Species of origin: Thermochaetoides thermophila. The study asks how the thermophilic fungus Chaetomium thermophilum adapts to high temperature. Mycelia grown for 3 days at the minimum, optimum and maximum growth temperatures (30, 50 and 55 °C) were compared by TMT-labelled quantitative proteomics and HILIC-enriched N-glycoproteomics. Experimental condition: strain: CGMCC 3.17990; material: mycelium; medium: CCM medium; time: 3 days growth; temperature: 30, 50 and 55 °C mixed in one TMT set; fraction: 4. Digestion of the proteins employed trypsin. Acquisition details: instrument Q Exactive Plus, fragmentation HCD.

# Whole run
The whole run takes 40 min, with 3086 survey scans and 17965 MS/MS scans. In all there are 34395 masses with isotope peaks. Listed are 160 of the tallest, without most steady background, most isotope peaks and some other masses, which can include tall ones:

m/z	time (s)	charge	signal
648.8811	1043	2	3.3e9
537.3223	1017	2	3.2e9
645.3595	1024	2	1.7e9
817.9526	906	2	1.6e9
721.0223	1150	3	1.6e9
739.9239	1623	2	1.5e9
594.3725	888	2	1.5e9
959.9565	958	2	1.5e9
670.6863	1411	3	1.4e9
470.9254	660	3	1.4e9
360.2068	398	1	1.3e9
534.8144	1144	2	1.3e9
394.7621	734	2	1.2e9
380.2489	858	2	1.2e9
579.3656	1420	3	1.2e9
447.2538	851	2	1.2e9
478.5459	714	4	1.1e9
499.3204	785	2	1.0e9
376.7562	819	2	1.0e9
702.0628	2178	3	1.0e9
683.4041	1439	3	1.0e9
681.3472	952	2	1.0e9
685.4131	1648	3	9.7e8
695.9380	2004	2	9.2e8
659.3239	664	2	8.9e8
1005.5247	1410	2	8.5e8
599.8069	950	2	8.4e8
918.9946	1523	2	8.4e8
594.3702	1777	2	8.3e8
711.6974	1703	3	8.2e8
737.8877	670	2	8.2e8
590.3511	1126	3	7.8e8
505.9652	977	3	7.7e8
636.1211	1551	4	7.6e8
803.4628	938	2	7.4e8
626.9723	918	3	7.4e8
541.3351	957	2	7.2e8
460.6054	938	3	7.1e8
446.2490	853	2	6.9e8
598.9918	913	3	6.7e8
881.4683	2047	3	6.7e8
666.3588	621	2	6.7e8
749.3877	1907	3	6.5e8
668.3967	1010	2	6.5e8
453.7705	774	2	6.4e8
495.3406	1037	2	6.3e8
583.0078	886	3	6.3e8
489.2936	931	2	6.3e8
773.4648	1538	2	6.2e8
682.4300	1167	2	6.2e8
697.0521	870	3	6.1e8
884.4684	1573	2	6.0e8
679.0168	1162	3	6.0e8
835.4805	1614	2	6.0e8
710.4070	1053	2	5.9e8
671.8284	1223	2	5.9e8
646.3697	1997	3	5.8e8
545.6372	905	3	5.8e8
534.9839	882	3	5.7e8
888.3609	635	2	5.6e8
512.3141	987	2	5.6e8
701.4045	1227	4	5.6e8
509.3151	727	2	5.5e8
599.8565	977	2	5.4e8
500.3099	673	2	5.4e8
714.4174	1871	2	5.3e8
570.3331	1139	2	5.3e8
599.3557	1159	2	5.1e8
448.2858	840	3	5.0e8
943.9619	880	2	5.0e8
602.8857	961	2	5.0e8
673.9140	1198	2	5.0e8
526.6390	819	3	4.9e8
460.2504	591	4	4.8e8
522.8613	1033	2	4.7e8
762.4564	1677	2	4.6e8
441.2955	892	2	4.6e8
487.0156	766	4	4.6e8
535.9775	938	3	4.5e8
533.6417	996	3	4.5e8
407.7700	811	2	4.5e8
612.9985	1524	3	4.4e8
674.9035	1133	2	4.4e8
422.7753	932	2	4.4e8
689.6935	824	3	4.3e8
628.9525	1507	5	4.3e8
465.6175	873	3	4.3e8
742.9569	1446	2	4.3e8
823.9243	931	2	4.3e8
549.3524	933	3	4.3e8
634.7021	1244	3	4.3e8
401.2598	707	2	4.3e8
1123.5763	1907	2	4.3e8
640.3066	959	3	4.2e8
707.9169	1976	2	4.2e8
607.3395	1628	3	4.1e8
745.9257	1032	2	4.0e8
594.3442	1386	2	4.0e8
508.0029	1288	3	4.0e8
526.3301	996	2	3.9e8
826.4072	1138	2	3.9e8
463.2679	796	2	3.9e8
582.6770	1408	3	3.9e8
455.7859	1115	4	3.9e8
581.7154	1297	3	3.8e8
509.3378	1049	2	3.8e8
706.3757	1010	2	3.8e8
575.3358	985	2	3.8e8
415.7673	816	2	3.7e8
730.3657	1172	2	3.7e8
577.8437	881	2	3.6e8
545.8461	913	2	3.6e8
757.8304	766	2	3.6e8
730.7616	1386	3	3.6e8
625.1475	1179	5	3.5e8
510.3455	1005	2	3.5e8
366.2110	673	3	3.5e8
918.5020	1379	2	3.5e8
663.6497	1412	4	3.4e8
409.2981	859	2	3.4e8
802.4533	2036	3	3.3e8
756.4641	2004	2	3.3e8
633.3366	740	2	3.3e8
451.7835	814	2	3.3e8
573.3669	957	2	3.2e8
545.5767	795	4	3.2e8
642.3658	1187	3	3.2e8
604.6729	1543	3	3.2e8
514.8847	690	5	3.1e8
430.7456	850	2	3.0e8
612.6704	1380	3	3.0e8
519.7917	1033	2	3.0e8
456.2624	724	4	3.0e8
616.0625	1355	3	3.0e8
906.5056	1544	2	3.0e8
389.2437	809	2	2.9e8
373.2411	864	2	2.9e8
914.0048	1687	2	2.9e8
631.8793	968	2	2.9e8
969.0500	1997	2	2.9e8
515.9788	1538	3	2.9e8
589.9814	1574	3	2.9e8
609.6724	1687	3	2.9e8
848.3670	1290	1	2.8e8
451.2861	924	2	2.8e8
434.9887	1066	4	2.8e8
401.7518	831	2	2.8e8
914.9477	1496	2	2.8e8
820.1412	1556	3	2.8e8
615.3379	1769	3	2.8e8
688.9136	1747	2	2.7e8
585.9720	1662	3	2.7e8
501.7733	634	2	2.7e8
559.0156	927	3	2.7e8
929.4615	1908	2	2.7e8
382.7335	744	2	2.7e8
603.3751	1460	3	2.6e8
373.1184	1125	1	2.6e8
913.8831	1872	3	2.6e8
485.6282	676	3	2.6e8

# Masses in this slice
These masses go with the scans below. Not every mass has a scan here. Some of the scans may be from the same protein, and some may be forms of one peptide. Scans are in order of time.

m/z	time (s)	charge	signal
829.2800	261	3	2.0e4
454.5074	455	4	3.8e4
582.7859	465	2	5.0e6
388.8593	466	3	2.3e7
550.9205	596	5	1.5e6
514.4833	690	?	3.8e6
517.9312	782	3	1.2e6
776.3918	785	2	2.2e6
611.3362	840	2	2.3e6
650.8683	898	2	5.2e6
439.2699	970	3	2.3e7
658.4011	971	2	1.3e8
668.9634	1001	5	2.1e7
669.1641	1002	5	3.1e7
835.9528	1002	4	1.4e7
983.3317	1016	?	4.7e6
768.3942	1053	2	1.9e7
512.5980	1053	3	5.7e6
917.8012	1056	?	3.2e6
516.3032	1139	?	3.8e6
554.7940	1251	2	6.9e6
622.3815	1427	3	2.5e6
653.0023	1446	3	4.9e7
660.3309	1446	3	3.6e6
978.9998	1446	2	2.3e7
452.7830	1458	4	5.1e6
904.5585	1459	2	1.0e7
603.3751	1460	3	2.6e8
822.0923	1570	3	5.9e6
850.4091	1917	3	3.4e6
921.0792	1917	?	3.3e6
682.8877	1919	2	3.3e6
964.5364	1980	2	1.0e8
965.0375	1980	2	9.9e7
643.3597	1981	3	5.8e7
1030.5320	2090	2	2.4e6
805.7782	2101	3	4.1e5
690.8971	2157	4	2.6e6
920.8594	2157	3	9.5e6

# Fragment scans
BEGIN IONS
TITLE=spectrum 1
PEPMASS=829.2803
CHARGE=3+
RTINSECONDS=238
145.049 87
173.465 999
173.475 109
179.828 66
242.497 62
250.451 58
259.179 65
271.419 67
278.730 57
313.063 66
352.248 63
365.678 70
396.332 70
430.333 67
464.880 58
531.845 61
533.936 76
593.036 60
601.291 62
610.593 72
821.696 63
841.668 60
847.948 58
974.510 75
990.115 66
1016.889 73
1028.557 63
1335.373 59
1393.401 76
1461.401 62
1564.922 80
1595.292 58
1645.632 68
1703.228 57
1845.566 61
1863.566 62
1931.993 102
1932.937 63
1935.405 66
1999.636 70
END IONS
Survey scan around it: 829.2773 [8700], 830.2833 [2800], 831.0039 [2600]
Interpreted peaks: nothing assigned
Call: unassigned

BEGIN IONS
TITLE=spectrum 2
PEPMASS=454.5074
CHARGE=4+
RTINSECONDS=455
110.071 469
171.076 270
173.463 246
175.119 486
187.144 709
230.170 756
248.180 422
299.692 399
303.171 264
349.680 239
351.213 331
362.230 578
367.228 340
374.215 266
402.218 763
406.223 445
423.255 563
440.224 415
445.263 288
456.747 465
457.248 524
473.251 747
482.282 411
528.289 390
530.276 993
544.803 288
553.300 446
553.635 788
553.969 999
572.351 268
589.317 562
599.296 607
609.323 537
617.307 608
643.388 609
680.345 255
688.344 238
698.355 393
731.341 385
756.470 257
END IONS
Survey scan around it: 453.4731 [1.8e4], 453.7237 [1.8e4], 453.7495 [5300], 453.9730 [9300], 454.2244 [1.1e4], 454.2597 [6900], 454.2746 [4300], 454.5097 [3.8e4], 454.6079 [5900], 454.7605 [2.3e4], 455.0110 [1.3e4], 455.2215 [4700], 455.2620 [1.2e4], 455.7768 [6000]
Interpreted peaks: y1 (175.119), whole tag (230.170), y5++ (299.692), y7+++ (362.230), y4-NH3 (482.282), b5++ (544.803), b6++ (609.323), b4 (731.341)
Call: [+229.1629]-EQEDK[+229.1629]EVARPR
Conf.: 30%
Runners-up: none found

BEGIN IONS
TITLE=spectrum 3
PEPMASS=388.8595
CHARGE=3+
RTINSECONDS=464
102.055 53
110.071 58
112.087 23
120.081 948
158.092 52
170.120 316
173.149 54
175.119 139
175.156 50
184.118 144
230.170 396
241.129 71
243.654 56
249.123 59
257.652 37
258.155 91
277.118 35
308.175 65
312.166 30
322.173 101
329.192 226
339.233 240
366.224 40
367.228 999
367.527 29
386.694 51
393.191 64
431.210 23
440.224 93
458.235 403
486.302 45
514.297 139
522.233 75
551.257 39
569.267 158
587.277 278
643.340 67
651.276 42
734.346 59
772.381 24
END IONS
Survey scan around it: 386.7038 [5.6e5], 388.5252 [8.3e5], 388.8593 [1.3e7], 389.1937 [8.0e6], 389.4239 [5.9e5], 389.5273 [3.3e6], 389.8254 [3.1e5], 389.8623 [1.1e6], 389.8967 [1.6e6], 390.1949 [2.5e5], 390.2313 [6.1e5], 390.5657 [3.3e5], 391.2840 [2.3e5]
Interpreted peaks: Imm-E (102.055), Imm-H (110.071), Imm-R-NH3 (112.087), Imm-F (120.081), y1-NH3 (158.092), y1 (175.119), b1++ (184.118), whole tag (230.170), FE-CO internal (249.123), b2++ (257.652), y2-CH4SO (258.155), FE internal (277.118), b3++ (322.173), y3-CH4SO (329.192), a1 (339.233), b1 (367.228), prec-CH4SO+++ (367.527), b4++ (386.694), y3 (393.191), y4-CH4SO (458.235), a2 (486.302), b2 (514.297), y4 (522.233), y5-CH4SO (587.277), b3 (643.340), y5 (651.276), y6-CH4SO (734.346), b4 (772.381)
Call: [+229.1629]-HFEEAM[+15.9949]R
Conf.: 99%
Runners-up: none found

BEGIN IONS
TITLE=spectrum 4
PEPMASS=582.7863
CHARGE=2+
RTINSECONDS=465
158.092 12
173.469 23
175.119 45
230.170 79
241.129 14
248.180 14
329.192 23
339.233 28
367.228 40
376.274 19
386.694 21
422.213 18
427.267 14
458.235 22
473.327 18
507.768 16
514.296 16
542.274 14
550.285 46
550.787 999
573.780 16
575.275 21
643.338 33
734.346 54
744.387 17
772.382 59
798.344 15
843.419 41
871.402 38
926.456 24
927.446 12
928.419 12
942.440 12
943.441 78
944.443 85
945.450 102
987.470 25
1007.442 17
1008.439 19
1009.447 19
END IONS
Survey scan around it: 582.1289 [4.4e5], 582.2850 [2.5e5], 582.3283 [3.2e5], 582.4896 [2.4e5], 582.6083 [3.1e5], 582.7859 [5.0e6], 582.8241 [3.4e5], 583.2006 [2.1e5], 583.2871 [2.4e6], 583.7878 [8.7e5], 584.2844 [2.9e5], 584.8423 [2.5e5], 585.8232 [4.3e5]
Same neutral mass as scan 3, at another charge and at about the same time. Shared peaks include that scan's b1, b2, b3, b4, b4++ and y1.
Interpreted peaks: y1-NH3 (158.092), y1 (175.119), whole tag (230.170), y3-CH4SO (329.192), a1 (339.233), b1 (367.228), b4++ (386.694), b5++ (422.213), y4-CH4SO (458.235), b2 (514.296), prec-CH4SO++ (550.787), prec-H2O++ (573.780), b3 (643.338), y6-CH4SO (734.346), a4 (744.387), b4 (772.382), y6 (798.344), b5 (843.419), b6-CH4SO (926.456)
Call: [+229.1629]-HFEEAM[+15.9949]R
Conf.: 99%
Runners-up: none found

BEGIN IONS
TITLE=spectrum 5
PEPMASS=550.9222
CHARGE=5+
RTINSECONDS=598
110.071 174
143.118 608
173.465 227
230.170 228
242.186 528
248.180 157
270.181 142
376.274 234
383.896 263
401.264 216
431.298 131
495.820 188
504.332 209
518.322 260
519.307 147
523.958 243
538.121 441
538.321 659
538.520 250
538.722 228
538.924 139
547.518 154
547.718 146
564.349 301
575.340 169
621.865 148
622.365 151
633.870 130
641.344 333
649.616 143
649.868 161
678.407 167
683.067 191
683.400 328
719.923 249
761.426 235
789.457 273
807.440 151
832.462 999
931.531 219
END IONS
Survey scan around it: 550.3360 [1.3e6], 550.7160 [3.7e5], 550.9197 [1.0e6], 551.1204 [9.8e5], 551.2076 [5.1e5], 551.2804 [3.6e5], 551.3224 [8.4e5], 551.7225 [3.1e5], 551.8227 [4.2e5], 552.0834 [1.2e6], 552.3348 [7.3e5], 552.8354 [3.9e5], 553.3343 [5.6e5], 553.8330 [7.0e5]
Interpreted peaks: Imm-H (110.071), whole tag (230.170), y1 (376.274), b6+++ (383.896), b3++ (401.264), y3++ (431.298), y4++ (495.820), b5++ (518.322), prec-CH4SO^5 (538.121), prec-CH4SO^5 13C (538.321), prec-CH4SO^5 13C2 (538.520), prec-CH4SO^5 13C3 (538.722), prec-NH3^5 (547.518), prec-NH3^5 13C (547.718), y5++ (564.349), b6++ (575.340), y6++ (621.865), y6++ 13C (622.365), y7++ (678.407)
Call: [+229.1629]-DVK[+229.1629]PHNVM[+15.9949]IDHEQK[+229.1629]K[+229.1629]
Conf.: 98%
Runners-up: none found

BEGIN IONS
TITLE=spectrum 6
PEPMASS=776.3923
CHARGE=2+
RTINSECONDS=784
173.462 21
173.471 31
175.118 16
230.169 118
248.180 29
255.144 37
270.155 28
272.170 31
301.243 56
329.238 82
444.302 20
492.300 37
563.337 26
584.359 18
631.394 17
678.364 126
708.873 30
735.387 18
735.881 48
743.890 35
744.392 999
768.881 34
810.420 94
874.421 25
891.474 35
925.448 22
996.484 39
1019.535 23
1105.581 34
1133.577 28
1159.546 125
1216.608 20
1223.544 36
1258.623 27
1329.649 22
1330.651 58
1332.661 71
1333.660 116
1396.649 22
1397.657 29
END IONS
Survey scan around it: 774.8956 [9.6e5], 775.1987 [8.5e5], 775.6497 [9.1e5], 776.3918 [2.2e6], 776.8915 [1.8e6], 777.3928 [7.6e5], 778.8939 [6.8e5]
Interpreted peaks: y1 (175.118), whole tag (230.169), y2-NH3 (255.144), y2 (272.170), a1 (301.243), b1 (329.238), b2 (492.300), b3 (563.337), b4 (678.364), prec-CH4SO++ (744.392), y7-CH4SO (810.420), y7 (874.421), b6 (891.474), y8-CH4SO (925.448), y9-CH4SO (996.484), b7 (1019.535), a8 (1105.581), b8 (1133.577), y10-CH4SO (1159.546), b9-CH4SO (1216.608), y10 (1223.544)
Call: [+229.1629]-VYADVNQNM[+15.9949]PR
Conf.: 99%
Runners-up: none found

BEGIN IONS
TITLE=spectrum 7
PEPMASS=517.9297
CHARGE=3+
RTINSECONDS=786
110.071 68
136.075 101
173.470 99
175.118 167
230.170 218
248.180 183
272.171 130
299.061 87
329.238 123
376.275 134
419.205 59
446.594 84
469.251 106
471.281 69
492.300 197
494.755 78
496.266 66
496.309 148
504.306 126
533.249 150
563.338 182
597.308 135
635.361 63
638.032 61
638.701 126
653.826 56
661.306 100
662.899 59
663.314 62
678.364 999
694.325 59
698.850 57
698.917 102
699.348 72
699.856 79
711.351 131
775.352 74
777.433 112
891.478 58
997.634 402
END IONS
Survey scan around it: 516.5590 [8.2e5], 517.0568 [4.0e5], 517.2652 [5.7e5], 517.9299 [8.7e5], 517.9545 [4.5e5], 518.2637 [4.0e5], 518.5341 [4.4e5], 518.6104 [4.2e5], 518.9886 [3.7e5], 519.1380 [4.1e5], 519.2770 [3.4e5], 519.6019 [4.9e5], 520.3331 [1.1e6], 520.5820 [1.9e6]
Same neutral mass as scan 6, in a different charge state and at about the same time. Recurring here: scan 6's b1, b2, b3, b4, b6, y1 and y2.
Interpreted peaks: Imm-Y (136.075), y1 (175.118), whole tag (230.170), y2 (272.171), b1 (329.238), y3 (419.205), y4-CH4SO (469.251), b2 (492.300), y4 (533.249), b3 (563.338), y5-CH4SO (597.308), y5 (661.306), b4 (678.364), y6-CH4SO (711.351), y6 (775.352), b5 (777.433), b6 (891.478)
Call: [+229.1629]-VYADVNQNM[+15.9949]PR
Conf.: 99%
Runners-up: none found

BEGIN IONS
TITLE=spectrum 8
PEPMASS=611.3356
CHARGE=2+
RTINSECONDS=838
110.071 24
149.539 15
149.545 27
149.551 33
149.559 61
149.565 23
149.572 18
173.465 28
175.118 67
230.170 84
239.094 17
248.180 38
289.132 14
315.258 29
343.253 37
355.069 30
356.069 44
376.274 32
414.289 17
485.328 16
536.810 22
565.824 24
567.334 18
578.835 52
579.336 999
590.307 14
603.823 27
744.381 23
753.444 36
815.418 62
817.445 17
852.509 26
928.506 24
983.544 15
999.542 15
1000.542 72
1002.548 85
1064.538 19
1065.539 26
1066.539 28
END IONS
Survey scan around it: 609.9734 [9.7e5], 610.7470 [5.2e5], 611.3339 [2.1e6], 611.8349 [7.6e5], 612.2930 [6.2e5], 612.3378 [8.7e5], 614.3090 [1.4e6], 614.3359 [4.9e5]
Interpreted peaks: y1 (175.118), whole tag (230.170), y2-NH3 (289.132), a1 (315.258), b1 (343.253), b2 (414.289), b3 (485.328), prec-CH4SO++ (579.336), y5 (590.307), y7-CH4SO (744.381), b6-CH4SO (753.444), y8-CH4SO (815.418), b6 (817.445), b7-CH4SO (852.509)
Call: [+229.1629]-LAAM[+15.9949]GQVMR
Conf.: 90%
Runners-up: none found

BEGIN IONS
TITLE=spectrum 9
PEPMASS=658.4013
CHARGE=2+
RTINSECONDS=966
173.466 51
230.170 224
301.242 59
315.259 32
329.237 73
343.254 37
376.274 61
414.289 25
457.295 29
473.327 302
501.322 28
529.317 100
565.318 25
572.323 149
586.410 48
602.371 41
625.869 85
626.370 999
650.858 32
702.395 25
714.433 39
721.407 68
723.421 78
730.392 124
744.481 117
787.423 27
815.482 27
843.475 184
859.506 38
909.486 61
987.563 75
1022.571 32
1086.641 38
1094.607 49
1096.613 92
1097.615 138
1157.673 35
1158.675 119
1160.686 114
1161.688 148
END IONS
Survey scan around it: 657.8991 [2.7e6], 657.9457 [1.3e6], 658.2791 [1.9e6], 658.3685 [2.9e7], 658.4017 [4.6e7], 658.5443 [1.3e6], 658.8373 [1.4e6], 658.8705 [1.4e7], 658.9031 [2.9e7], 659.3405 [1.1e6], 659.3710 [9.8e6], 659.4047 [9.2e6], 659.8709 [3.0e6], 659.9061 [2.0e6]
Interpreted peaks: whole tag (230.170), a1 (301.242), b1 (329.237), y1 (376.274), b3 (457.295), y2 (473.327), b4 (572.323), y3 (586.410), a6 (702.395), b6 (730.392), y5 (744.481), a7 (815.482), b7 (843.475), y6 (859.506), y8 (987.563)
Call: [+229.1629]-VGADSALPK[+229.1629]
Conf.: 99%
Runners-up: none found

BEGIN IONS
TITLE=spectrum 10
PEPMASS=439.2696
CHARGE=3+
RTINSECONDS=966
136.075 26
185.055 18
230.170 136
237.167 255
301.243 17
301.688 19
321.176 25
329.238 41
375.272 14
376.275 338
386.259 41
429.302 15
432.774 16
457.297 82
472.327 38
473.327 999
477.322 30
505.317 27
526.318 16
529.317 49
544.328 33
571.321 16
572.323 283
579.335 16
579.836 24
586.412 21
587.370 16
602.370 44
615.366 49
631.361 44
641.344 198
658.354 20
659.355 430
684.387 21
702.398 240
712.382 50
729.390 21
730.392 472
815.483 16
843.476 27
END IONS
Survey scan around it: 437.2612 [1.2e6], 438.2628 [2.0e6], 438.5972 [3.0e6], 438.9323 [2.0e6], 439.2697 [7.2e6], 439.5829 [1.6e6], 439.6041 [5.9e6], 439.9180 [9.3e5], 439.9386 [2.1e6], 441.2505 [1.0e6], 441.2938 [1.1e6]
Same neutral mass as scan 9, in a different charge state and at about the same time. The peaks in common include scan 9's b1, b3, b4, b6, b7, y1, y2 and y3.
Interpreted peaks: whole tag (230.170), y2++ (237.167), a1 (301.243), b1 (329.238), y1 (376.275), b2 (386.259), a3 (429.302), b3 (457.297), y2 (473.327), a4 (544.328), b4 (572.323), y3 (586.412), a5 (631.361), b5-H2O (641.344), b5 (659.355), a6 (702.398), b6-H2O (712.382), b6 (730.392), a7 (815.483), b7 (843.476)
Call: [+229.1629]-VGADSALPK[+229.1629]
Conf.: 99%
Runners-up: none found

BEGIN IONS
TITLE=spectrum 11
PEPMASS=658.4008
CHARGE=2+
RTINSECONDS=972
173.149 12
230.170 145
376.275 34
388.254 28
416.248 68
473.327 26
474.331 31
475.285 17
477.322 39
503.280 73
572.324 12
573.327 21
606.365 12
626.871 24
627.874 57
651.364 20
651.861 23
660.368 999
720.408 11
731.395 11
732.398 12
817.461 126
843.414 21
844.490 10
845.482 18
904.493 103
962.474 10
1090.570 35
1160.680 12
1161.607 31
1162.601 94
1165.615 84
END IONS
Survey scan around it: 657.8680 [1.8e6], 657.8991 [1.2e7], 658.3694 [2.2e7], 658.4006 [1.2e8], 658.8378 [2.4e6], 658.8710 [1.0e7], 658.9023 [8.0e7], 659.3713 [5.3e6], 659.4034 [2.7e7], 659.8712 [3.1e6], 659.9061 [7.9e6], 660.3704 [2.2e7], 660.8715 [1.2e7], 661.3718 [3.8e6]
The same neutral mass as scan 10, in a different charge state and at about the same time. Recurring here: that scan's b4, y1 and y2.
Interpreted peaks: whole tag (230.170), y1 (376.275), y2 (473.327), b4 (572.324)
Call: [+229.1629]-VGADSALPK[+229.1629]
Conf.: 90%
Runners-up: none found

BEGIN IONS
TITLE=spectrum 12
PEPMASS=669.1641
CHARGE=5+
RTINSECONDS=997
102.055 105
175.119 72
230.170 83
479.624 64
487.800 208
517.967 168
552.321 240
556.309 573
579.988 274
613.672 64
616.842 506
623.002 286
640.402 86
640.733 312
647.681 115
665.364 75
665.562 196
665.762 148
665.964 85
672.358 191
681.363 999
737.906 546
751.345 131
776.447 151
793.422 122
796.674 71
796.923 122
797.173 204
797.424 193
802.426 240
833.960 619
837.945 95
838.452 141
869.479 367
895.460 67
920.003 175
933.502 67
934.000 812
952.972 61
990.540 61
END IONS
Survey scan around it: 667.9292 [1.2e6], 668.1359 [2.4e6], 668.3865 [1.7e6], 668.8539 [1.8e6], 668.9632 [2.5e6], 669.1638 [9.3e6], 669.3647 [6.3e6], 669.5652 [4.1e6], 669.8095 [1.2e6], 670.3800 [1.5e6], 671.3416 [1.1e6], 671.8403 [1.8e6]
Interpreted peaks: Imm-E (102.055), y1 (175.119), whole tag (230.170), b9+++ (479.624), y7++ (487.800), b10+++ (517.967), y8++ (552.321), b11+++ (556.309), b12+++ (579.988), y9++ (616.842), b13+++ (623.002), prec-H2O^5 (665.364), prec-NH3^5 (665.562), prec-NH3^5 13C (665.762), prec-NH3^5 13C2 (665.964), y10-H2O++ (672.358), y10++ (681.363), y11++ (737.906), b10++ (776.447), y12-H2O++ (793.422), y12++ (802.426), b11++ (833.960), y13++ (837.945), y13++ 13C (838.452), b12++ (869.479), y14++ (895.460), b13++ (934.000), y15++ (952.972), b14++ (990.540)
Call: [+229.1629]-AK[+229.1629]PRPEGLEDDAEIEEESGK[+229.1629]GQLR selected as M+1
Conf.: 90%
Runners-up: none found

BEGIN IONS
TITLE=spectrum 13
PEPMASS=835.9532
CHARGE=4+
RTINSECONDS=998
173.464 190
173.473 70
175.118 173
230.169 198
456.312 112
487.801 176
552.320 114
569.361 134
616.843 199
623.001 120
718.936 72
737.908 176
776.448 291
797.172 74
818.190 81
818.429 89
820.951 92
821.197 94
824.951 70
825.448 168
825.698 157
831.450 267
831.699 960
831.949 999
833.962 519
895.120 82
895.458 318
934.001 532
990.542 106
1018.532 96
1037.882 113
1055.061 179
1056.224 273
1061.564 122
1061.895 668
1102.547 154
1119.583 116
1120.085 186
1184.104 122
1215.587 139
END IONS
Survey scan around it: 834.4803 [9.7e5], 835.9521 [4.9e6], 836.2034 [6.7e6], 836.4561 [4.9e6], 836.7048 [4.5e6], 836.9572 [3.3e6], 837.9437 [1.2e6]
Interpreted peaks: y1 (175.118), whole tag (230.169), b4++ (456.312), y7++ (487.801), y8++ (552.320), b6++ (569.361), y9++ (616.843), b13+++ (623.001), b9++ (718.936), y11++ (737.908), b10++ (776.448), b11-H2O++ (824.951), b11-NH3++ (825.448), prec-H2O++++ (831.450), prec-NH3++++ (831.699), prec-NH3++++ 13C (831.949), b11++ (833.962), y22+++ (895.120), y14++ (895.458), b13++ (934.001), b14++ (990.542), b22+++ (1018.532), b15++ (1055.061), b23+++ (1056.224), y18++ (1102.547), b16++ (1119.583), b16++ 13C (1120.085), b17++ (1184.104), y20++ (1215.587)
Call: [+229.1629]-AK[+229.1629]PRPEGLEDDAEIEEESGK[+229.1629]GQLR
Conf.: 99%
Runners-up: none found

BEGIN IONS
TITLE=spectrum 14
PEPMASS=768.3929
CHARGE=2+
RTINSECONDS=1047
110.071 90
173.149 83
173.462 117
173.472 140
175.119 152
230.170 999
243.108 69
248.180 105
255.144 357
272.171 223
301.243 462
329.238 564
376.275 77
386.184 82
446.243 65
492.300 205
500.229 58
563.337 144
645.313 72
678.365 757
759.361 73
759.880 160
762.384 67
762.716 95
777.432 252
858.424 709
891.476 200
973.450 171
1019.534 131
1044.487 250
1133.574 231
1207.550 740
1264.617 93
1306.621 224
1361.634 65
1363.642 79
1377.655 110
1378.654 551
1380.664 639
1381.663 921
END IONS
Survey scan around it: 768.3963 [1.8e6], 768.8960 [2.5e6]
Against scan 7, this peptide measures about 16.00 Da lighter. The peaks in common include that scan's b1, b2, b3, b4, b5, b6, y1 and y2. Shifted by that mass: scan 7's y5 to 645.313, y6 to 759.361.
Interpreted peaks: y1 (175.119), whole tag (230.170), NQ internal (243.108), y2-NH3 (255.144), y2 (272.171), a1 (301.243), b1 (329.238), y3-NH3 (386.184), b2 (492.300), y4-NH3 (500.229), b3 (563.337), y5 (645.313), b4 (678.365), y6 (759.361), prec-NH3++ (759.880), b5 (777.432), y7 (858.424), b6 (891.476), y8 (973.450), b7 (1019.534), y9 (1044.487), b8 (1133.574), y10 (1207.550), b9 (1264.617)
Call: [+229.1629]-VYADVNQNMPR
Conf.: 99%
Runners-up: none found

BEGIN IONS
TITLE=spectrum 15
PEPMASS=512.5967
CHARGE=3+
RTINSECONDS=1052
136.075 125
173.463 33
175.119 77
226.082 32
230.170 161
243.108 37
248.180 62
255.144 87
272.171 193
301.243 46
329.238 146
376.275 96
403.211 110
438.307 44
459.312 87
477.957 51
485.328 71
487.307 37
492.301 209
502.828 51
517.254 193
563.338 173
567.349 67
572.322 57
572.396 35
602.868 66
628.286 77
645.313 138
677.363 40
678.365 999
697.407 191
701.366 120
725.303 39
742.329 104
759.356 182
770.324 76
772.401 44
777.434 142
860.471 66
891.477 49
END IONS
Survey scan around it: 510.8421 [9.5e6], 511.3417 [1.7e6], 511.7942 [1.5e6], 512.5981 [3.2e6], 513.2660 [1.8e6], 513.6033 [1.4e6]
Same neutral mass as scan 14, at another charge and at about the same time. Shared peaks include scan 14's b3, b4, b5, b6, y1, y2, y5 and y6.
Interpreted peaks: Imm-Y (136.075), y1 (175.119), whole tag (230.170), NQ internal (243.108), y2-NH3 (255.144), y2 (272.171), a1 (301.243), b1 (329.238), y3 (403.211), b2 (492.301), y4 (517.254), b3 (563.338), y5-NH3 (628.286), y5 (645.313), b4 (678.365), y6-NH3 (742.329), y6 (759.356), b5 (777.434), b6 (891.477)
Call: [+229.1629]-VYADVNQNMPR
Conf.: 99%
Runners-up: none found

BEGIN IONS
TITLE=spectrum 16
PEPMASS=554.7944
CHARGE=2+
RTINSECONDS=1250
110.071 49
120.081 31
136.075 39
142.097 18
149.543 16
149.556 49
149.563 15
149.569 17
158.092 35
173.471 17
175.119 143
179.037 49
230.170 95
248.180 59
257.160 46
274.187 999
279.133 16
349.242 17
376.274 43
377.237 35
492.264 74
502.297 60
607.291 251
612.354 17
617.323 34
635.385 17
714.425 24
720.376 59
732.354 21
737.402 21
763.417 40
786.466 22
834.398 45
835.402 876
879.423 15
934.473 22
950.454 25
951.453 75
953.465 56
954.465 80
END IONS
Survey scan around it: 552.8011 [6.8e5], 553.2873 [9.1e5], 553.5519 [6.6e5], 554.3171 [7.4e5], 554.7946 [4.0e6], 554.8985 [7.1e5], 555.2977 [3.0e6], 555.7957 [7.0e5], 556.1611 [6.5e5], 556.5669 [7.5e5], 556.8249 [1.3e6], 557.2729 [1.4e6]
Interpreted peaks: Imm-F (120.081), y1-NH3 (158.092), y1 (175.119), whole tag (230.170), y2-NH3 (257.160), y2 (274.187), a1 (349.242), b1 (377.237), b2 (492.264), y4 (502.297), b3 (607.291), y5 (617.323), b4 (720.376), y6 (732.354), b5 (835.402), b6 (934.473)
Call: [+229.1629]-FN[+0.9840]DIDVR
Conf.: 99%
Runners-up: none found

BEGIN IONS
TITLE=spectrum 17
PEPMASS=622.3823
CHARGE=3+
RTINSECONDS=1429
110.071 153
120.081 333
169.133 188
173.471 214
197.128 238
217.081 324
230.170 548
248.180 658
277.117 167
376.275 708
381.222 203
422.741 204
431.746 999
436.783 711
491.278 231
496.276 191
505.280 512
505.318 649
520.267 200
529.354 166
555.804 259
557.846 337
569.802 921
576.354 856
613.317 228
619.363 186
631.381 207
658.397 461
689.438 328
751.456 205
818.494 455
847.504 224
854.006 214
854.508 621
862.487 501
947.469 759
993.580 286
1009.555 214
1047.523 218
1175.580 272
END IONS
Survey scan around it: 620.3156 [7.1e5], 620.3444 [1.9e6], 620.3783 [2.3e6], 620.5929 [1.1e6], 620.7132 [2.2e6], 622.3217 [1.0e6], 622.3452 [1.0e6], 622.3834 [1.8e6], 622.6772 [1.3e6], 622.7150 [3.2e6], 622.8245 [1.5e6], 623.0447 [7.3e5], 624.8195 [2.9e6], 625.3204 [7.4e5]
Interpreted peaks: Imm-F (120.081), whole tag (230.170), y1 (376.275), y5-H2O++ (431.746), b3++ (436.783), y2 (505.318), b5++ (557.846), b6++ (631.381), y4 (751.456), y5-H2O (862.487), y6 (993.580)
Call: [+229.1629]-LK[+229.1629]D[+57.0215]IEFVEK[+229.1629]
Conf.: 75%
Runners-up: none found

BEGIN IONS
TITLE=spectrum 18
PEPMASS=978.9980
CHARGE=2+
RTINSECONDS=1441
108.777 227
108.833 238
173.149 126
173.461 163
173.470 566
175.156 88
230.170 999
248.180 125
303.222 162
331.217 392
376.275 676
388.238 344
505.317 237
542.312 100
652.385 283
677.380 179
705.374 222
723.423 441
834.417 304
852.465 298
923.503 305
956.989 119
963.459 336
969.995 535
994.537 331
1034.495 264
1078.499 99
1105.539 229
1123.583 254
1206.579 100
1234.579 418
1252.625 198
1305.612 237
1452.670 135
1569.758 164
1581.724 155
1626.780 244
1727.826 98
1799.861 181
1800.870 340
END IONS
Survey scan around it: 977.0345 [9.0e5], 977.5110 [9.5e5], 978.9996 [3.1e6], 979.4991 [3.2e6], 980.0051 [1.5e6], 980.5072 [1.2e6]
Interpreted peaks: whole tag (230.170), a1 (303.222), b1 (331.217), y1 (376.275), b2 (388.238), y2 (505.317), b4 (542.312), y3 (652.385), a5 (677.380), b5 (705.374), y4 (723.423), b6 (834.417), y5 (852.465), y6 (923.503), b7 (963.459), prec-H2O++ (969.995), y7 (994.537), b8 (1034.495), b9 (1105.539), y8 (1123.583), a10 (1206.579), b10 (1234.579), y9 (1252.625), b11 (1305.612), b12 (1452.670), y12 (1569.758), b13 (1581.724), y13 (1626.780)
Call: [+229.1629]-TGPGYEEAAEAFEK[+229.1629]
Conf.: 99%
Runners-up: none found

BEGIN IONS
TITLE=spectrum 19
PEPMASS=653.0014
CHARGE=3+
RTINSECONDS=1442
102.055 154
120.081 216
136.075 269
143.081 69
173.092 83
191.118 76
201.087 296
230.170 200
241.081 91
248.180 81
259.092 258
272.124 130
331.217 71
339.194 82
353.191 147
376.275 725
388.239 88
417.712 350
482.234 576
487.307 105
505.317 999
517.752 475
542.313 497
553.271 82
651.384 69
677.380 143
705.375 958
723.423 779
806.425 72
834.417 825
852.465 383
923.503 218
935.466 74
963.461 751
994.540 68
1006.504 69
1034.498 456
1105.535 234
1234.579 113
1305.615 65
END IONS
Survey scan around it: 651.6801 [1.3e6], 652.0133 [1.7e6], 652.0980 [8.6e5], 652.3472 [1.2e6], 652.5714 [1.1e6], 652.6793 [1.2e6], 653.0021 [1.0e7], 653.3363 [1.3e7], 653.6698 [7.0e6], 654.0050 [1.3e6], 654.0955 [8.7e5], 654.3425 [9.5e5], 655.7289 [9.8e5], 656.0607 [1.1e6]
The same neutral mass as scan 18, in a different charge state and at about the same time. Shared peaks include that scan's b10, b11, y1, y2, y4, y5, y6 and y7.
Interpreted peaks: Imm-E (102.055), Imm-F (120.081), Imm-Y (136.075), AA internal (143.081), EA-CO internal (173.092), EA internal (201.087), whole tag (230.170), EE-H2O internal (241.081), EE internal (259.092), EAA internal (272.124), b1 (331.217), y1 (376.275), b2 (388.239), y2-H2O (487.307), y2 (505.317), b4 (542.313), a5 (677.380), b5 (705.375), y4 (723.423), a6 (806.425), b6 (834.417), y5 (852.465), y6 (923.503), a7 (935.466), b7 (963.461), y7 (994.540), a8 (1006.504), b8 (1034.498), b9 (1105.535), b10 (1234.579), b11 (1305.615)
Call: [+229.1629]-TGPGYEEAAEAFEK[+229.1629]
Conf.: 99%
Runners-up: none found

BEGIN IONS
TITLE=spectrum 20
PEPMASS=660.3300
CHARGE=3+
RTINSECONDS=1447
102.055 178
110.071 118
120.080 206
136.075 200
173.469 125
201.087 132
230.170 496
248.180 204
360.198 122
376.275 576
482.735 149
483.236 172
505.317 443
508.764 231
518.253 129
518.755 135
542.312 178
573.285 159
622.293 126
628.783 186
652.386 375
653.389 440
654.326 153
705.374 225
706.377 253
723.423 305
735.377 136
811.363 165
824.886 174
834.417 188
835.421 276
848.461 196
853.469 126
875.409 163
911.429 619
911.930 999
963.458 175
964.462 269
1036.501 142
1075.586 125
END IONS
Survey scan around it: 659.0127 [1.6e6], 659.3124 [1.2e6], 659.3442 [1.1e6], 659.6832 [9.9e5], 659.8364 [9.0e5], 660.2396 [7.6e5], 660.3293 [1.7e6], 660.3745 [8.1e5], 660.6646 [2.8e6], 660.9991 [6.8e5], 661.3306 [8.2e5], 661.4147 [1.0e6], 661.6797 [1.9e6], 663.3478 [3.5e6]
Interpreted peaks: nothing assigned
Call: no peptide assigned

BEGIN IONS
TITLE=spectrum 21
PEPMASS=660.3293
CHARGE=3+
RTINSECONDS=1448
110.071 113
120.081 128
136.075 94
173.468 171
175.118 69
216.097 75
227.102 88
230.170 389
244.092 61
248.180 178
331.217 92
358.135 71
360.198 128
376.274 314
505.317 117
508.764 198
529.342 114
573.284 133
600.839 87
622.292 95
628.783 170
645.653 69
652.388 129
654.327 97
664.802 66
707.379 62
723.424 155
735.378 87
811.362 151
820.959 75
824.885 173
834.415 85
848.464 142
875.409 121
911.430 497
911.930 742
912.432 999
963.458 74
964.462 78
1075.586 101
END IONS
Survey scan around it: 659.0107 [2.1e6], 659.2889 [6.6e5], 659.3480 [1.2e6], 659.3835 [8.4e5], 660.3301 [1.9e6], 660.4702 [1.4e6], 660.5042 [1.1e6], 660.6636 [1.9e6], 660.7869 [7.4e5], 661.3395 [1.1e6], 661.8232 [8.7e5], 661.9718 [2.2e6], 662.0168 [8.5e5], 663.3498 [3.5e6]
Interpreted peaks: nothing assigned
Call: no peptide assigned

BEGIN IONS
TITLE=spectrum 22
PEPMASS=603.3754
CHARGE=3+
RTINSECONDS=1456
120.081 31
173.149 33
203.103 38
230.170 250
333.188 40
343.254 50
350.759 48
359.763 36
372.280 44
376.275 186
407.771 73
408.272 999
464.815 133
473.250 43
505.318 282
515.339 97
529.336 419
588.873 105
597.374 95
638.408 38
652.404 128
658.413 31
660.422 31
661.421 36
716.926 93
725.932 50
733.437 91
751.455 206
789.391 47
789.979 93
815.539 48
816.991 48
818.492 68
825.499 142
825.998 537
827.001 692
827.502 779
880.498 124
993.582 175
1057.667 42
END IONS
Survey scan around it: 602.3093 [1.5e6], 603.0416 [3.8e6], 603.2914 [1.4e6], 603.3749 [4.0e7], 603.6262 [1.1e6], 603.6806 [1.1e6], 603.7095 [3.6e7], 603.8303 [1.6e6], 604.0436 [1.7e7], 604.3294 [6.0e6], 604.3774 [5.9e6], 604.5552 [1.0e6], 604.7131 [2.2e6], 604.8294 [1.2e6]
Interpreted peaks: Imm-F (120.081), whole tag (230.170), b1 (343.254), b2++ (350.759), y1 (376.275), b3++ (408.272), b4++ (464.815), y2 (505.318), b5++ (529.336), prec-H2O+++ (597.374), b7++ (652.404), b8++ (716.926), y8++ (733.437), y4 (751.455), b3 (815.539), y5 (880.498), y6 (993.582), b5 (1057.667)
Call: [+229.1629]-LK[+229.1629]DIEFVEK[+229.1629]
Conf.: 99%
Runners-up: none found

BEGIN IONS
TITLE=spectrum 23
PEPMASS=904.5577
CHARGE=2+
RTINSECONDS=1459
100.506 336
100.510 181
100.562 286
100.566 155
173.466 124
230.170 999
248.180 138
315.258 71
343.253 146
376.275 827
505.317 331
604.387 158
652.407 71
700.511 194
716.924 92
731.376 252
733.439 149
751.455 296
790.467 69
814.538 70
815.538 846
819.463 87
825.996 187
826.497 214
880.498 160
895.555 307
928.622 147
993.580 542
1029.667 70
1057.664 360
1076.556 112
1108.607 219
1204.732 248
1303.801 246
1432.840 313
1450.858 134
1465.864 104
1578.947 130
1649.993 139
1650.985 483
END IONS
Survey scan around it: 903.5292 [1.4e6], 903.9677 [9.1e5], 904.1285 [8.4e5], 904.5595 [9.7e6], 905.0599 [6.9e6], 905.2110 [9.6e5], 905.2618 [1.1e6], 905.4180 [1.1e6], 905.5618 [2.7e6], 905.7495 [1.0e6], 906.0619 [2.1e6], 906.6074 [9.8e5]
Same neutral mass as scan 22, at another charge and at about the same time. Recurring here: scan 22's b7++, b8++, y1, y2, y4, y5, y6 and y8++.
Interpreted peaks: whole tag (230.170), a1 (315.258), b1 (343.253), y1 (376.275), y2 (505.317), y3 (604.387), b7++ (652.407), b2 (700.511), b8++ (716.924), y8++ (733.439), y4 (751.455), b3 (815.538), y5 (880.498), prec-H2O++ (895.555), b4 (928.622), y6 (993.580), a5 (1029.667), b5 (1057.664), y7 (1108.607), b6 (1204.732), b7 (1303.801), b8 (1432.840), y8 (1465.864)
Call: [+229.1629]-LK[+229.1629]DIEFVEK[+229.1629]
Conf.: 99%
Runners-up: none found

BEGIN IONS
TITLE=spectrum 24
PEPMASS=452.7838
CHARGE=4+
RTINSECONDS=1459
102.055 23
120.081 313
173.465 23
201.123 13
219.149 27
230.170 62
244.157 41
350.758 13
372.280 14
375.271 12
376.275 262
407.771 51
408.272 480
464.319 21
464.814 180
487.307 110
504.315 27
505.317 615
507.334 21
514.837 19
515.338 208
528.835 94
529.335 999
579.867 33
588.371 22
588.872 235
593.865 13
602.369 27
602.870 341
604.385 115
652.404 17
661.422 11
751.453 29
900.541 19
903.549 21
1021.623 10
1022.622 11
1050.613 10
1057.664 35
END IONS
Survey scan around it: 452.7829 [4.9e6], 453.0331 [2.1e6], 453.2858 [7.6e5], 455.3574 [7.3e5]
The same neutral mass as scan 22, in a different charge state and at about the same time. Recurring here: that scan's b3++, b4++, b5, b5++, b7++, y1, y2 and y4.
Interpreted peaks: Imm-E (102.055), Imm-F (120.081), whole tag (230.170), y2-H2O++ (244.157), b2++ (350.758), y1 (376.275), b3++ (408.272), b4++ (464.814), y2-H2O (487.307), y2 (505.317), b5++ (529.335), b6-H2O++ (593.865), b6++ (602.870), y3 (604.385), b7++ (652.404), y4 (751.453), b5 (1057.664)
Call: [+229.1629]-LK[+229.1629]DIEFVEK[+229.1629]
Conf.: 99%
Runners-up: none found

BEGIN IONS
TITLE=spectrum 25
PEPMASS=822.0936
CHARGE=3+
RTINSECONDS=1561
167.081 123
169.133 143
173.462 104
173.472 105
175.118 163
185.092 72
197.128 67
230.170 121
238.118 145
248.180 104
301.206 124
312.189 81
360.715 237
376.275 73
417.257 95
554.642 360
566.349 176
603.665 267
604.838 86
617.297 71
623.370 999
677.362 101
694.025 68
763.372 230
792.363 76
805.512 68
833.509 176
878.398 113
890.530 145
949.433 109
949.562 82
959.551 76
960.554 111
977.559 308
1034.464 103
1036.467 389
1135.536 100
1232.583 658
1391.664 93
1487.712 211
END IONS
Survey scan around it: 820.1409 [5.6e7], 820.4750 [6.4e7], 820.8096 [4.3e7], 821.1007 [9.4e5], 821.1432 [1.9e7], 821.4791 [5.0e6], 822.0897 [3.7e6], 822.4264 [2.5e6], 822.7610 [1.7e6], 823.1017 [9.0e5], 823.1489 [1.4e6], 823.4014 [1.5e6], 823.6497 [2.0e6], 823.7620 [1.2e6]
Interpreted peaks: SP-H2O internal (167.081), PV-CO internal (169.133), y1 (175.118), SP internal (185.092), PV internal (197.128), whole tag (230.170), b1 (301.206), b4 (566.349), b5 (623.370), y6 (763.372), a7 (805.512), b7 (833.509), y7 (878.398), b8 (890.530), y8 (949.433), a9 (949.562), b9-H2O (959.551), b9 (977.559), y9 (1036.467), y10 (1135.536), y11 (1232.583), y14 (1487.712)
Call: [+229.1629]-APPAGPLGSPSAPVSADSSLWDR
Conf.: 99%
Runners-up: none found

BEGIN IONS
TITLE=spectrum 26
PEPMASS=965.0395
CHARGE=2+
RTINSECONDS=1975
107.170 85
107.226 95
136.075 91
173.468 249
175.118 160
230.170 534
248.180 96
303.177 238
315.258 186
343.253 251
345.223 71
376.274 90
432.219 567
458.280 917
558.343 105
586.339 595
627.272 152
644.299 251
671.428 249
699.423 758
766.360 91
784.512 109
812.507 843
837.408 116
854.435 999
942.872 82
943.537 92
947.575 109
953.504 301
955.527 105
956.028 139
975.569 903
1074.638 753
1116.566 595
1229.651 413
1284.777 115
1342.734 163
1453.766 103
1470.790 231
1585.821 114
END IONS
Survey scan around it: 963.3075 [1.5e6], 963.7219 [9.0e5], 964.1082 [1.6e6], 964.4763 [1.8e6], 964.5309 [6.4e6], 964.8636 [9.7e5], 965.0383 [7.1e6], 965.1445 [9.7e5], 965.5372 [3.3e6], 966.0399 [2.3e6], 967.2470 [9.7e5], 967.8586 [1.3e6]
Interpreted peaks: Imm-Y (136.075), y1 (175.118), whole tag (230.170), y3 (303.177), a1 (315.258), b1 (343.253), y4 (432.219), b2 (458.280), a3 (558.343), b3 (586.339), y6-NH3 (627.272), y6 (644.299), a4 (671.428), b4 (699.423), a5 (784.512), b5 (812.507), y8-NH3 (837.408), y8 (854.435), a6 (947.575), y9 (953.504), prec-H2O++ (955.527), prec-NH3++ (956.028), b6 (975.569), b7 (1074.638), y10 (1116.566), y11 (1229.651), b9 (1284.777), y12 (1342.734), y13-NH3 (1453.766), y13 (1470.790), y14 (1585.821)
Call: [+229.1629]-LDQLIYVPLPDEAGR selected as M+1
Conf.: 99%
Runners-up: none found

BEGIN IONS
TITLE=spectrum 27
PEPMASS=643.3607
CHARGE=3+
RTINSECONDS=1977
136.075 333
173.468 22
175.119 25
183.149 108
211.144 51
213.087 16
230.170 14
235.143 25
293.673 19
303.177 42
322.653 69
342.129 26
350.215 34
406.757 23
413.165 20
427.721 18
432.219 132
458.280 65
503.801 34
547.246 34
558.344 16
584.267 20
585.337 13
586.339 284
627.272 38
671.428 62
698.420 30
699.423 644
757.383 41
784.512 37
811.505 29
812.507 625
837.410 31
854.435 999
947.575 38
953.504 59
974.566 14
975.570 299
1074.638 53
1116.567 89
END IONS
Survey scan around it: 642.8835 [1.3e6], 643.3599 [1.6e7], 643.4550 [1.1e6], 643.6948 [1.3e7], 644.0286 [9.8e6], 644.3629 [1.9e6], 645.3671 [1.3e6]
Interpreted peaks: Imm-Y (136.075), y1 (175.119), PL-CO internal (183.149), PL internal (211.144), PD internal (213.087), whole tag (230.170), y3 (303.177), y6++ (322.653), PDE internal (342.129), PDEA internal (413.165), y8++ (427.721), y4 (432.219), b2 (458.280), y5 (547.246), a3 (558.344), b3 (586.339), y6-NH3 (627.272), a4 (671.428), b4 (699.423), y7 (757.383), a5 (784.512), b5 (812.507), y8-NH3 (837.410), y8 (854.435), a6 (947.575), y9 (953.504), b6 (975.570), b7 (1074.638), y10 (1116.567)
Call: [+229.1629]-LDQLIYVPLPDEAGR
Conf.: 99%
Runners-up: none found

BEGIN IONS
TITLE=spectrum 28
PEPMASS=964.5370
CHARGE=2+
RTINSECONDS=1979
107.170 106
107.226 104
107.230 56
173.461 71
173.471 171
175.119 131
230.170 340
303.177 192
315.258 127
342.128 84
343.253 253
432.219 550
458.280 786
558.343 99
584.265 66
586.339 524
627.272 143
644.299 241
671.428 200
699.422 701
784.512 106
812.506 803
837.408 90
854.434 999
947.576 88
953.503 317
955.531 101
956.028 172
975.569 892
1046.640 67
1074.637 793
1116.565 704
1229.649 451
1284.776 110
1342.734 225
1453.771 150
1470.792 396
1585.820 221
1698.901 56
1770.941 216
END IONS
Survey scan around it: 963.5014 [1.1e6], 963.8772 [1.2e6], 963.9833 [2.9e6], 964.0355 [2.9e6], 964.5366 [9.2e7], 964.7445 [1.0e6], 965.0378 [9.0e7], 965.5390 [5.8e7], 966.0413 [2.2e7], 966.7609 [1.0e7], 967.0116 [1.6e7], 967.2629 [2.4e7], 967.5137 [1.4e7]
The same neutral mass as scan 27, at another charge and at about the same time. Recurring here: scan 27's b6, b7, y1, y3, y4, y8, y9 and y10.
Interpreted peaks: y1 (175.119), whole tag (230.170), y3 (303.177), a1 (315.258), PDE internal (342.128), b1 (343.253), y4 (432.219), b2 (458.280), a3 (558.343), b3 (586.339), y6-NH3 (627.272), y6 (644.299), a4 (671.428), b4 (699.422), a5 (784.512), b5 (812.506), y8-NH3 (837.408), y8 (854.434), a6 (947.576), y9 (953.503), prec-H2O++ (955.531), prec-NH3++ (956.028), b6 (975.569), a7 (1046.640), b7 (1074.637), y10 (1116.565), y11 (1229.649), b9 (1284.776), y12 (1342.734), y13-NH3 (1453.771), y13 (1470.792), y14 (1585.820)
Call: [+229.1629]-LDQLIYVPLPDEAGR
Conf.: 99%
Runners-up: none found

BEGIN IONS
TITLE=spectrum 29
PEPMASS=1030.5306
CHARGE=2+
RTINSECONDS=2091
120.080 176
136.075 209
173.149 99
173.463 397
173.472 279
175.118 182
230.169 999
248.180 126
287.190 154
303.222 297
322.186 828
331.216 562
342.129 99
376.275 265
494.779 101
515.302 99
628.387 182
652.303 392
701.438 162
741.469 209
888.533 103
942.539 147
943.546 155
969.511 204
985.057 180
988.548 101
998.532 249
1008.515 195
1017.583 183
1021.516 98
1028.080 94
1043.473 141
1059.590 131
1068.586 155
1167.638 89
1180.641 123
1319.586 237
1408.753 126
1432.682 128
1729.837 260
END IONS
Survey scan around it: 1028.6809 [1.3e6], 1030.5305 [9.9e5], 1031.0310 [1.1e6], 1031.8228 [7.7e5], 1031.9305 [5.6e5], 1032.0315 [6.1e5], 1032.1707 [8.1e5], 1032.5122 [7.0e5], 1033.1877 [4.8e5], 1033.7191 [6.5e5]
Interpreted peaks: Imm-F (120.080), Imm-Y (136.075), y1 (175.118), whole tag (230.169), a1 (303.222), y2 (322.186), b1 (331.216), b3 (515.302), b4 (628.387), y5 (652.303), b5 (741.469), b6 (888.533), b7 (1017.583), prec-H2O++ (1021.516), y8 (1043.473), b8 (1180.641), y10 (1319.586), b10 (1408.753), y11 (1432.682), y14 (1729.837)
Call: [+229.1629]-TPSLIFEYIN[+0.9840]NTDFR
Conf.: 99%
Runners-up: none found

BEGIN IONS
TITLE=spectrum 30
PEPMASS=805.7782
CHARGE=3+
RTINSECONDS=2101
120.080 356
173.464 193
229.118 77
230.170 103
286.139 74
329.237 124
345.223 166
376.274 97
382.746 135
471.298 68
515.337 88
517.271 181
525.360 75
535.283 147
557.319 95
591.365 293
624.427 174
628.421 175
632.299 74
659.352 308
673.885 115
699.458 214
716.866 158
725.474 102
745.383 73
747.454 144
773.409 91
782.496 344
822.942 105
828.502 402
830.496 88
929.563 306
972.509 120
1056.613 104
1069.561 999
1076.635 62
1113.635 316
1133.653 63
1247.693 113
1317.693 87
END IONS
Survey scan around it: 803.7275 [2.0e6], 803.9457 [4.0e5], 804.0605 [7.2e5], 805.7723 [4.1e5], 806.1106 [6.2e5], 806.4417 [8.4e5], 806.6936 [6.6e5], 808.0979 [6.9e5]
Interpreted peaks: Imm-F (120.080), LD internal (229.118), whole tag (230.170), LDG internal (286.139), b1 (329.237), y3 (345.223), y5 (517.271), b3 (525.360), y11++ (535.283), b4 (624.427), y6 (632.299), b5 (725.474), y7 (745.383), b6 (782.496), b7 (929.563), y10 (972.509), y11 (1069.561), b8 (1076.635), b9 (1133.653), b10 (1247.693)
Call: [+229.1629]-VPVVTGFFGNVPGGLLDGDIGR
Conf.: 99%
Runners-up: none found

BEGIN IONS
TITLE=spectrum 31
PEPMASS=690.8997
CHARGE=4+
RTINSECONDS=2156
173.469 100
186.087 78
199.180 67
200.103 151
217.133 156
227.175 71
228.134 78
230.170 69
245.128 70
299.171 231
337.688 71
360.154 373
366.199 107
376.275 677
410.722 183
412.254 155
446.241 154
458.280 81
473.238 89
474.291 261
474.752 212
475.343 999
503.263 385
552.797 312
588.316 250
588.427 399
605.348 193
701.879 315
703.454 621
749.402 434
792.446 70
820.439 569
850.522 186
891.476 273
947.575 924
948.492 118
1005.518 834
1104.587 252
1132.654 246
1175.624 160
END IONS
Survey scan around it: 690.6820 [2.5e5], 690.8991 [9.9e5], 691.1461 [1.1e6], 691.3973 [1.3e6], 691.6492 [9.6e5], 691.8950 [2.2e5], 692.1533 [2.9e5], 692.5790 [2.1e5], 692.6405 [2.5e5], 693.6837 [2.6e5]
Interpreted peaks: GQ internal (186.087), LI-CO internal (199.180), AQ internal (200.103), PF-CO internal (217.133), LI internal (227.175), QV internal (228.134), whole tag (230.170), PF internal (245.128), VAQ internal (299.171), PFD internal (360.154), y1 (376.275), AQVL internal (412.254), b2 (458.280), PFDI internal (473.238), y6++ (474.291), y2 (475.343), y3 (588.427), b3 (605.348), y4 (703.454), b5 (749.402), a6 (792.446), b6 (820.439), y5 (850.522), b7 (891.476), y6 (947.575), b8 (948.492), b9 (1005.518), b10 (1104.587), y8 (1132.654), b11 (1175.624)
Call: [+229.1629]-DLFSGAAGGVAQVLIGQPFDIVK[+229.1629]
Conf.: 99%
Runners-up: none found

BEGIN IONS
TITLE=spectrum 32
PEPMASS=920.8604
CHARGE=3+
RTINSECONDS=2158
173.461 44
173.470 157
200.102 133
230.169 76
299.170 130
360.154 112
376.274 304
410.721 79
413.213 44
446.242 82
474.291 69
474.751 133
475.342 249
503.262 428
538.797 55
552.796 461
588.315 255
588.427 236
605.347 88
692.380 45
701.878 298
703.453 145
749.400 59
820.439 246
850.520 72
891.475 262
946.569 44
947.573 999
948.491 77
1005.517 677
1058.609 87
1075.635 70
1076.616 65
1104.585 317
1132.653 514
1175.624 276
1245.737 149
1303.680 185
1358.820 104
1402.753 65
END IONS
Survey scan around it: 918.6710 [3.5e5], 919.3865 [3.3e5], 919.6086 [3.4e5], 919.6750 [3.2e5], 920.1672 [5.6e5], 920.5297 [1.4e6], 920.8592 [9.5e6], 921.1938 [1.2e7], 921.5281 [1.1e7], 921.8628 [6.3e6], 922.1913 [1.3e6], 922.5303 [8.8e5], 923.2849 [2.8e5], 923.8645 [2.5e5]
Same neutral mass as scan 31, at another charge and at about the same time. The peaks in common include that scan's y1, y2, y3, y4, y5, y6, y6++ and y8.
Interpreted peaks: AQ internal (200.102), whole tag (230.169), VAQ internal (299.170), PFD internal (360.154), y1 (376.274), y6++ (474.291), y2 (475.342), y3 (588.427), b3 (605.347), b4 (692.380), y4 (703.453), b5 (749.400), b6 (820.439), y5 (850.520), b7 (891.475), y6 (947.573), b8 (948.491), b9 (1005.517), y7-NH3 (1058.609), y7 (1075.635), b10 (1104.585), y8 (1132.653), b11 (1175.624), y9 (1245.737), b12 (1303.680), y10 (1358.820), b13 (1402.753)
Call: [+229.1629]-DLFSGAAGGVAQVLIGQPFDIVK[+229.1629]
Conf.: 99%
Runners-up: none found

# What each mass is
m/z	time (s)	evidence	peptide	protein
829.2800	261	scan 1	unknown	-
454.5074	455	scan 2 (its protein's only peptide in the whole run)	[+229.1629]-EQEDK[+229.1629]EVARPR (only a guess)	Transcription elongation factor Spt6 (G0SDA7), if the peptide is right (rests on one peptide)
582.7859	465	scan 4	[+229.1629]-HFEEAM[+15.9949]R	Putative cell division control protein (G0S6Y2)
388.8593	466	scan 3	[+229.1629]-HFEEAM[+15.9949]R	Putative cell division control protein (G0S6Y2)
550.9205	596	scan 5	[+229.1629]-DVK[+229.1629]PHNVM[+15.9949]IDHEQK[+229.1629]K[+229.1629]	Casein kinase II subunit alpha (G0SF20)
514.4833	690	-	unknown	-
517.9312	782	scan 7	[+229.1629]-VYADVNQNM[+15.9949]PR	Casein kinase II subunit alpha (G0SF20)
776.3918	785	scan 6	[+229.1629]-VYADVNQNM[+15.9949]PR	Casein kinase II subunit alpha (G0SF20)
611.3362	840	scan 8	[+229.1629]-LAAM[+15.9949]GQVMR	Mitochondrial import receptor subunit-like protein (G0SE88)
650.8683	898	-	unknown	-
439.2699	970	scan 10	[+229.1629]-VGADSALPK[+229.1629]	Obg-like ATPase 1 (G0SDX2)
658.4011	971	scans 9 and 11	[+229.1629]-VGADSALPK[+229.1629]	Obg-like ATPase 1 (G0SDX2)
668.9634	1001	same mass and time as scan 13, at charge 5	[+229.1629]-AK[+229.1629]PRPEGLEDDAEIEEESGK[+229.1629]GQLR	Mitochondrial import receptor subunit-like protein (G0SE88)
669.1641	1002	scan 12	[+229.1629]-AK[+229.1629]PRPEGLEDDAEIEEESGK[+229.1629]GQLR selected as M+1	Mitochondrial import receptor subunit-like protein (G0SE88)
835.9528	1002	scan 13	[+229.1629]-AK[+229.1629]PRPEGLEDDAEIEEESGK[+229.1629]GQLR	Mitochondrial import receptor subunit-like protein (G0SE88)
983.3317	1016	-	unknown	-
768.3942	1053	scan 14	[+229.1629]-VYADVNQNMPR	Casein kinase II subunit alpha (G0SF20)
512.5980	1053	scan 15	[+229.1629]-VYADVNQNMPR	Casein kinase II subunit alpha (G0SF20)
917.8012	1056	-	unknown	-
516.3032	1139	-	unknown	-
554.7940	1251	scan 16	[+229.1629]-FN[+0.9840]DIDVR	Casein kinase II subunit alpha (G0SF20)
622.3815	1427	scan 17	[+229.1629]-LK[+229.1629]D[+57.0215]IEFVEK[+229.1629] (uncertain)	Obg-like ATPase 1 (G0SDX2), if the peptide is right
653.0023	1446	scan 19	[+229.1629]-TGPGYEEAAEAFEK[+229.1629]	Mitochondrial import receptor subunit-like protein (G0SE88)
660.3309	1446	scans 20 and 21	unknown	-
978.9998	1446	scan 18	[+229.1629]-TGPGYEEAAEAFEK[+229.1629]	Mitochondrial import receptor subunit-like protein (G0SE88)
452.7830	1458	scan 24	[+229.1629]-LK[+229.1629]DIEFVEK[+229.1629]	Obg-like ATPase 1 (G0SDX2)
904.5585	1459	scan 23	[+229.1629]-LK[+229.1629]DIEFVEK[+229.1629]	Obg-like ATPase 1 (G0SDX2)
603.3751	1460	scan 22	[+229.1629]-LK[+229.1629]DIEFVEK[+229.1629]	Obg-like ATPase 1 (G0SDX2)
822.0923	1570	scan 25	[+229.1629]-APPAGPLGSPSAPVSADSSLWDR	Mitochondrial import receptor subunit-like protein (G0SE88)
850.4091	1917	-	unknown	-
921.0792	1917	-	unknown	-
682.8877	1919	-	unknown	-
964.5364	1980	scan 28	[+229.1629]-LDQLIYVPLPDEAGR	Putative cell division control protein (G0S6Y2)
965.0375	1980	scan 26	[+229.1629]-LDQLIYVPLPDEAGR selected as M+1	Putative cell division control protein (G0S6Y2)
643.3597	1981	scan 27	[+229.1629]-LDQLIYVPLPDEAGR	Putative cell division control protein (G0S6Y2)
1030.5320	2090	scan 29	[+229.1629]-TPSLIFEYIN[+0.9840]NTDFR	Casein kinase II subunit alpha (G0SF20)
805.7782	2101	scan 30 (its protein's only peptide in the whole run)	[+229.1629]-VPVVTGFFGNVPGGLLDGDIGR	Aspartokinase (G0SGW2) (rests on one peptide)
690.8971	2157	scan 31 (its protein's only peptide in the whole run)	[+229.1629]-DLFSGAAGGVAQVLIGQPFDIVK[+229.1629]	Carrier protein (Ymc1)-like protein (G0S278) (rests on one peptide)
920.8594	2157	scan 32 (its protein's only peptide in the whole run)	[+229.1629]-DLFSGAAGGVAQVLIGQPFDIVK[+229.1629]	Carrier protein (Ymc1)-like protein (G0S278) (rests on one peptide)

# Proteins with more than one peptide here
- Scans 3, 4, 26, 27 and 28: 2 peptides of Putative cell division control protein (CTHT_0027280, G0S6Y2, Chaetomium thermophilum). These scans cover residues 656-670 and 753-759 of its 819 residues.
- Scans 5, 6, 7, 14, 15, 16 and 29: 4 peptides of Casein kinase II subunit alpha (CTHT_0060510, G0SF20, Chaetomium thermophilum). These scans cover residues 95-105, 192-206, 212-218 and 240-254 of its 436 residues.
- Scans 8, 12, 13, 18, 19 and 25: 4 peptides of Mitochondrial import receptor subunit-like protein (CTHT_0062880, G0SE88, Chaetomium thermophilum). These scans cover residues 4-26, 277-300, 310-323 and 609-617 of its 617 residues.
- Scans 9, 10, 11, 22, 23 and 24: 2 peptides of Obg-like ATPase 1 (CTHT_0053310, G0SDX2, Chaetomium thermophilum). These scans cover residues 291-299 and 425-433 of its 594 residues. Scan 17 may belong here too.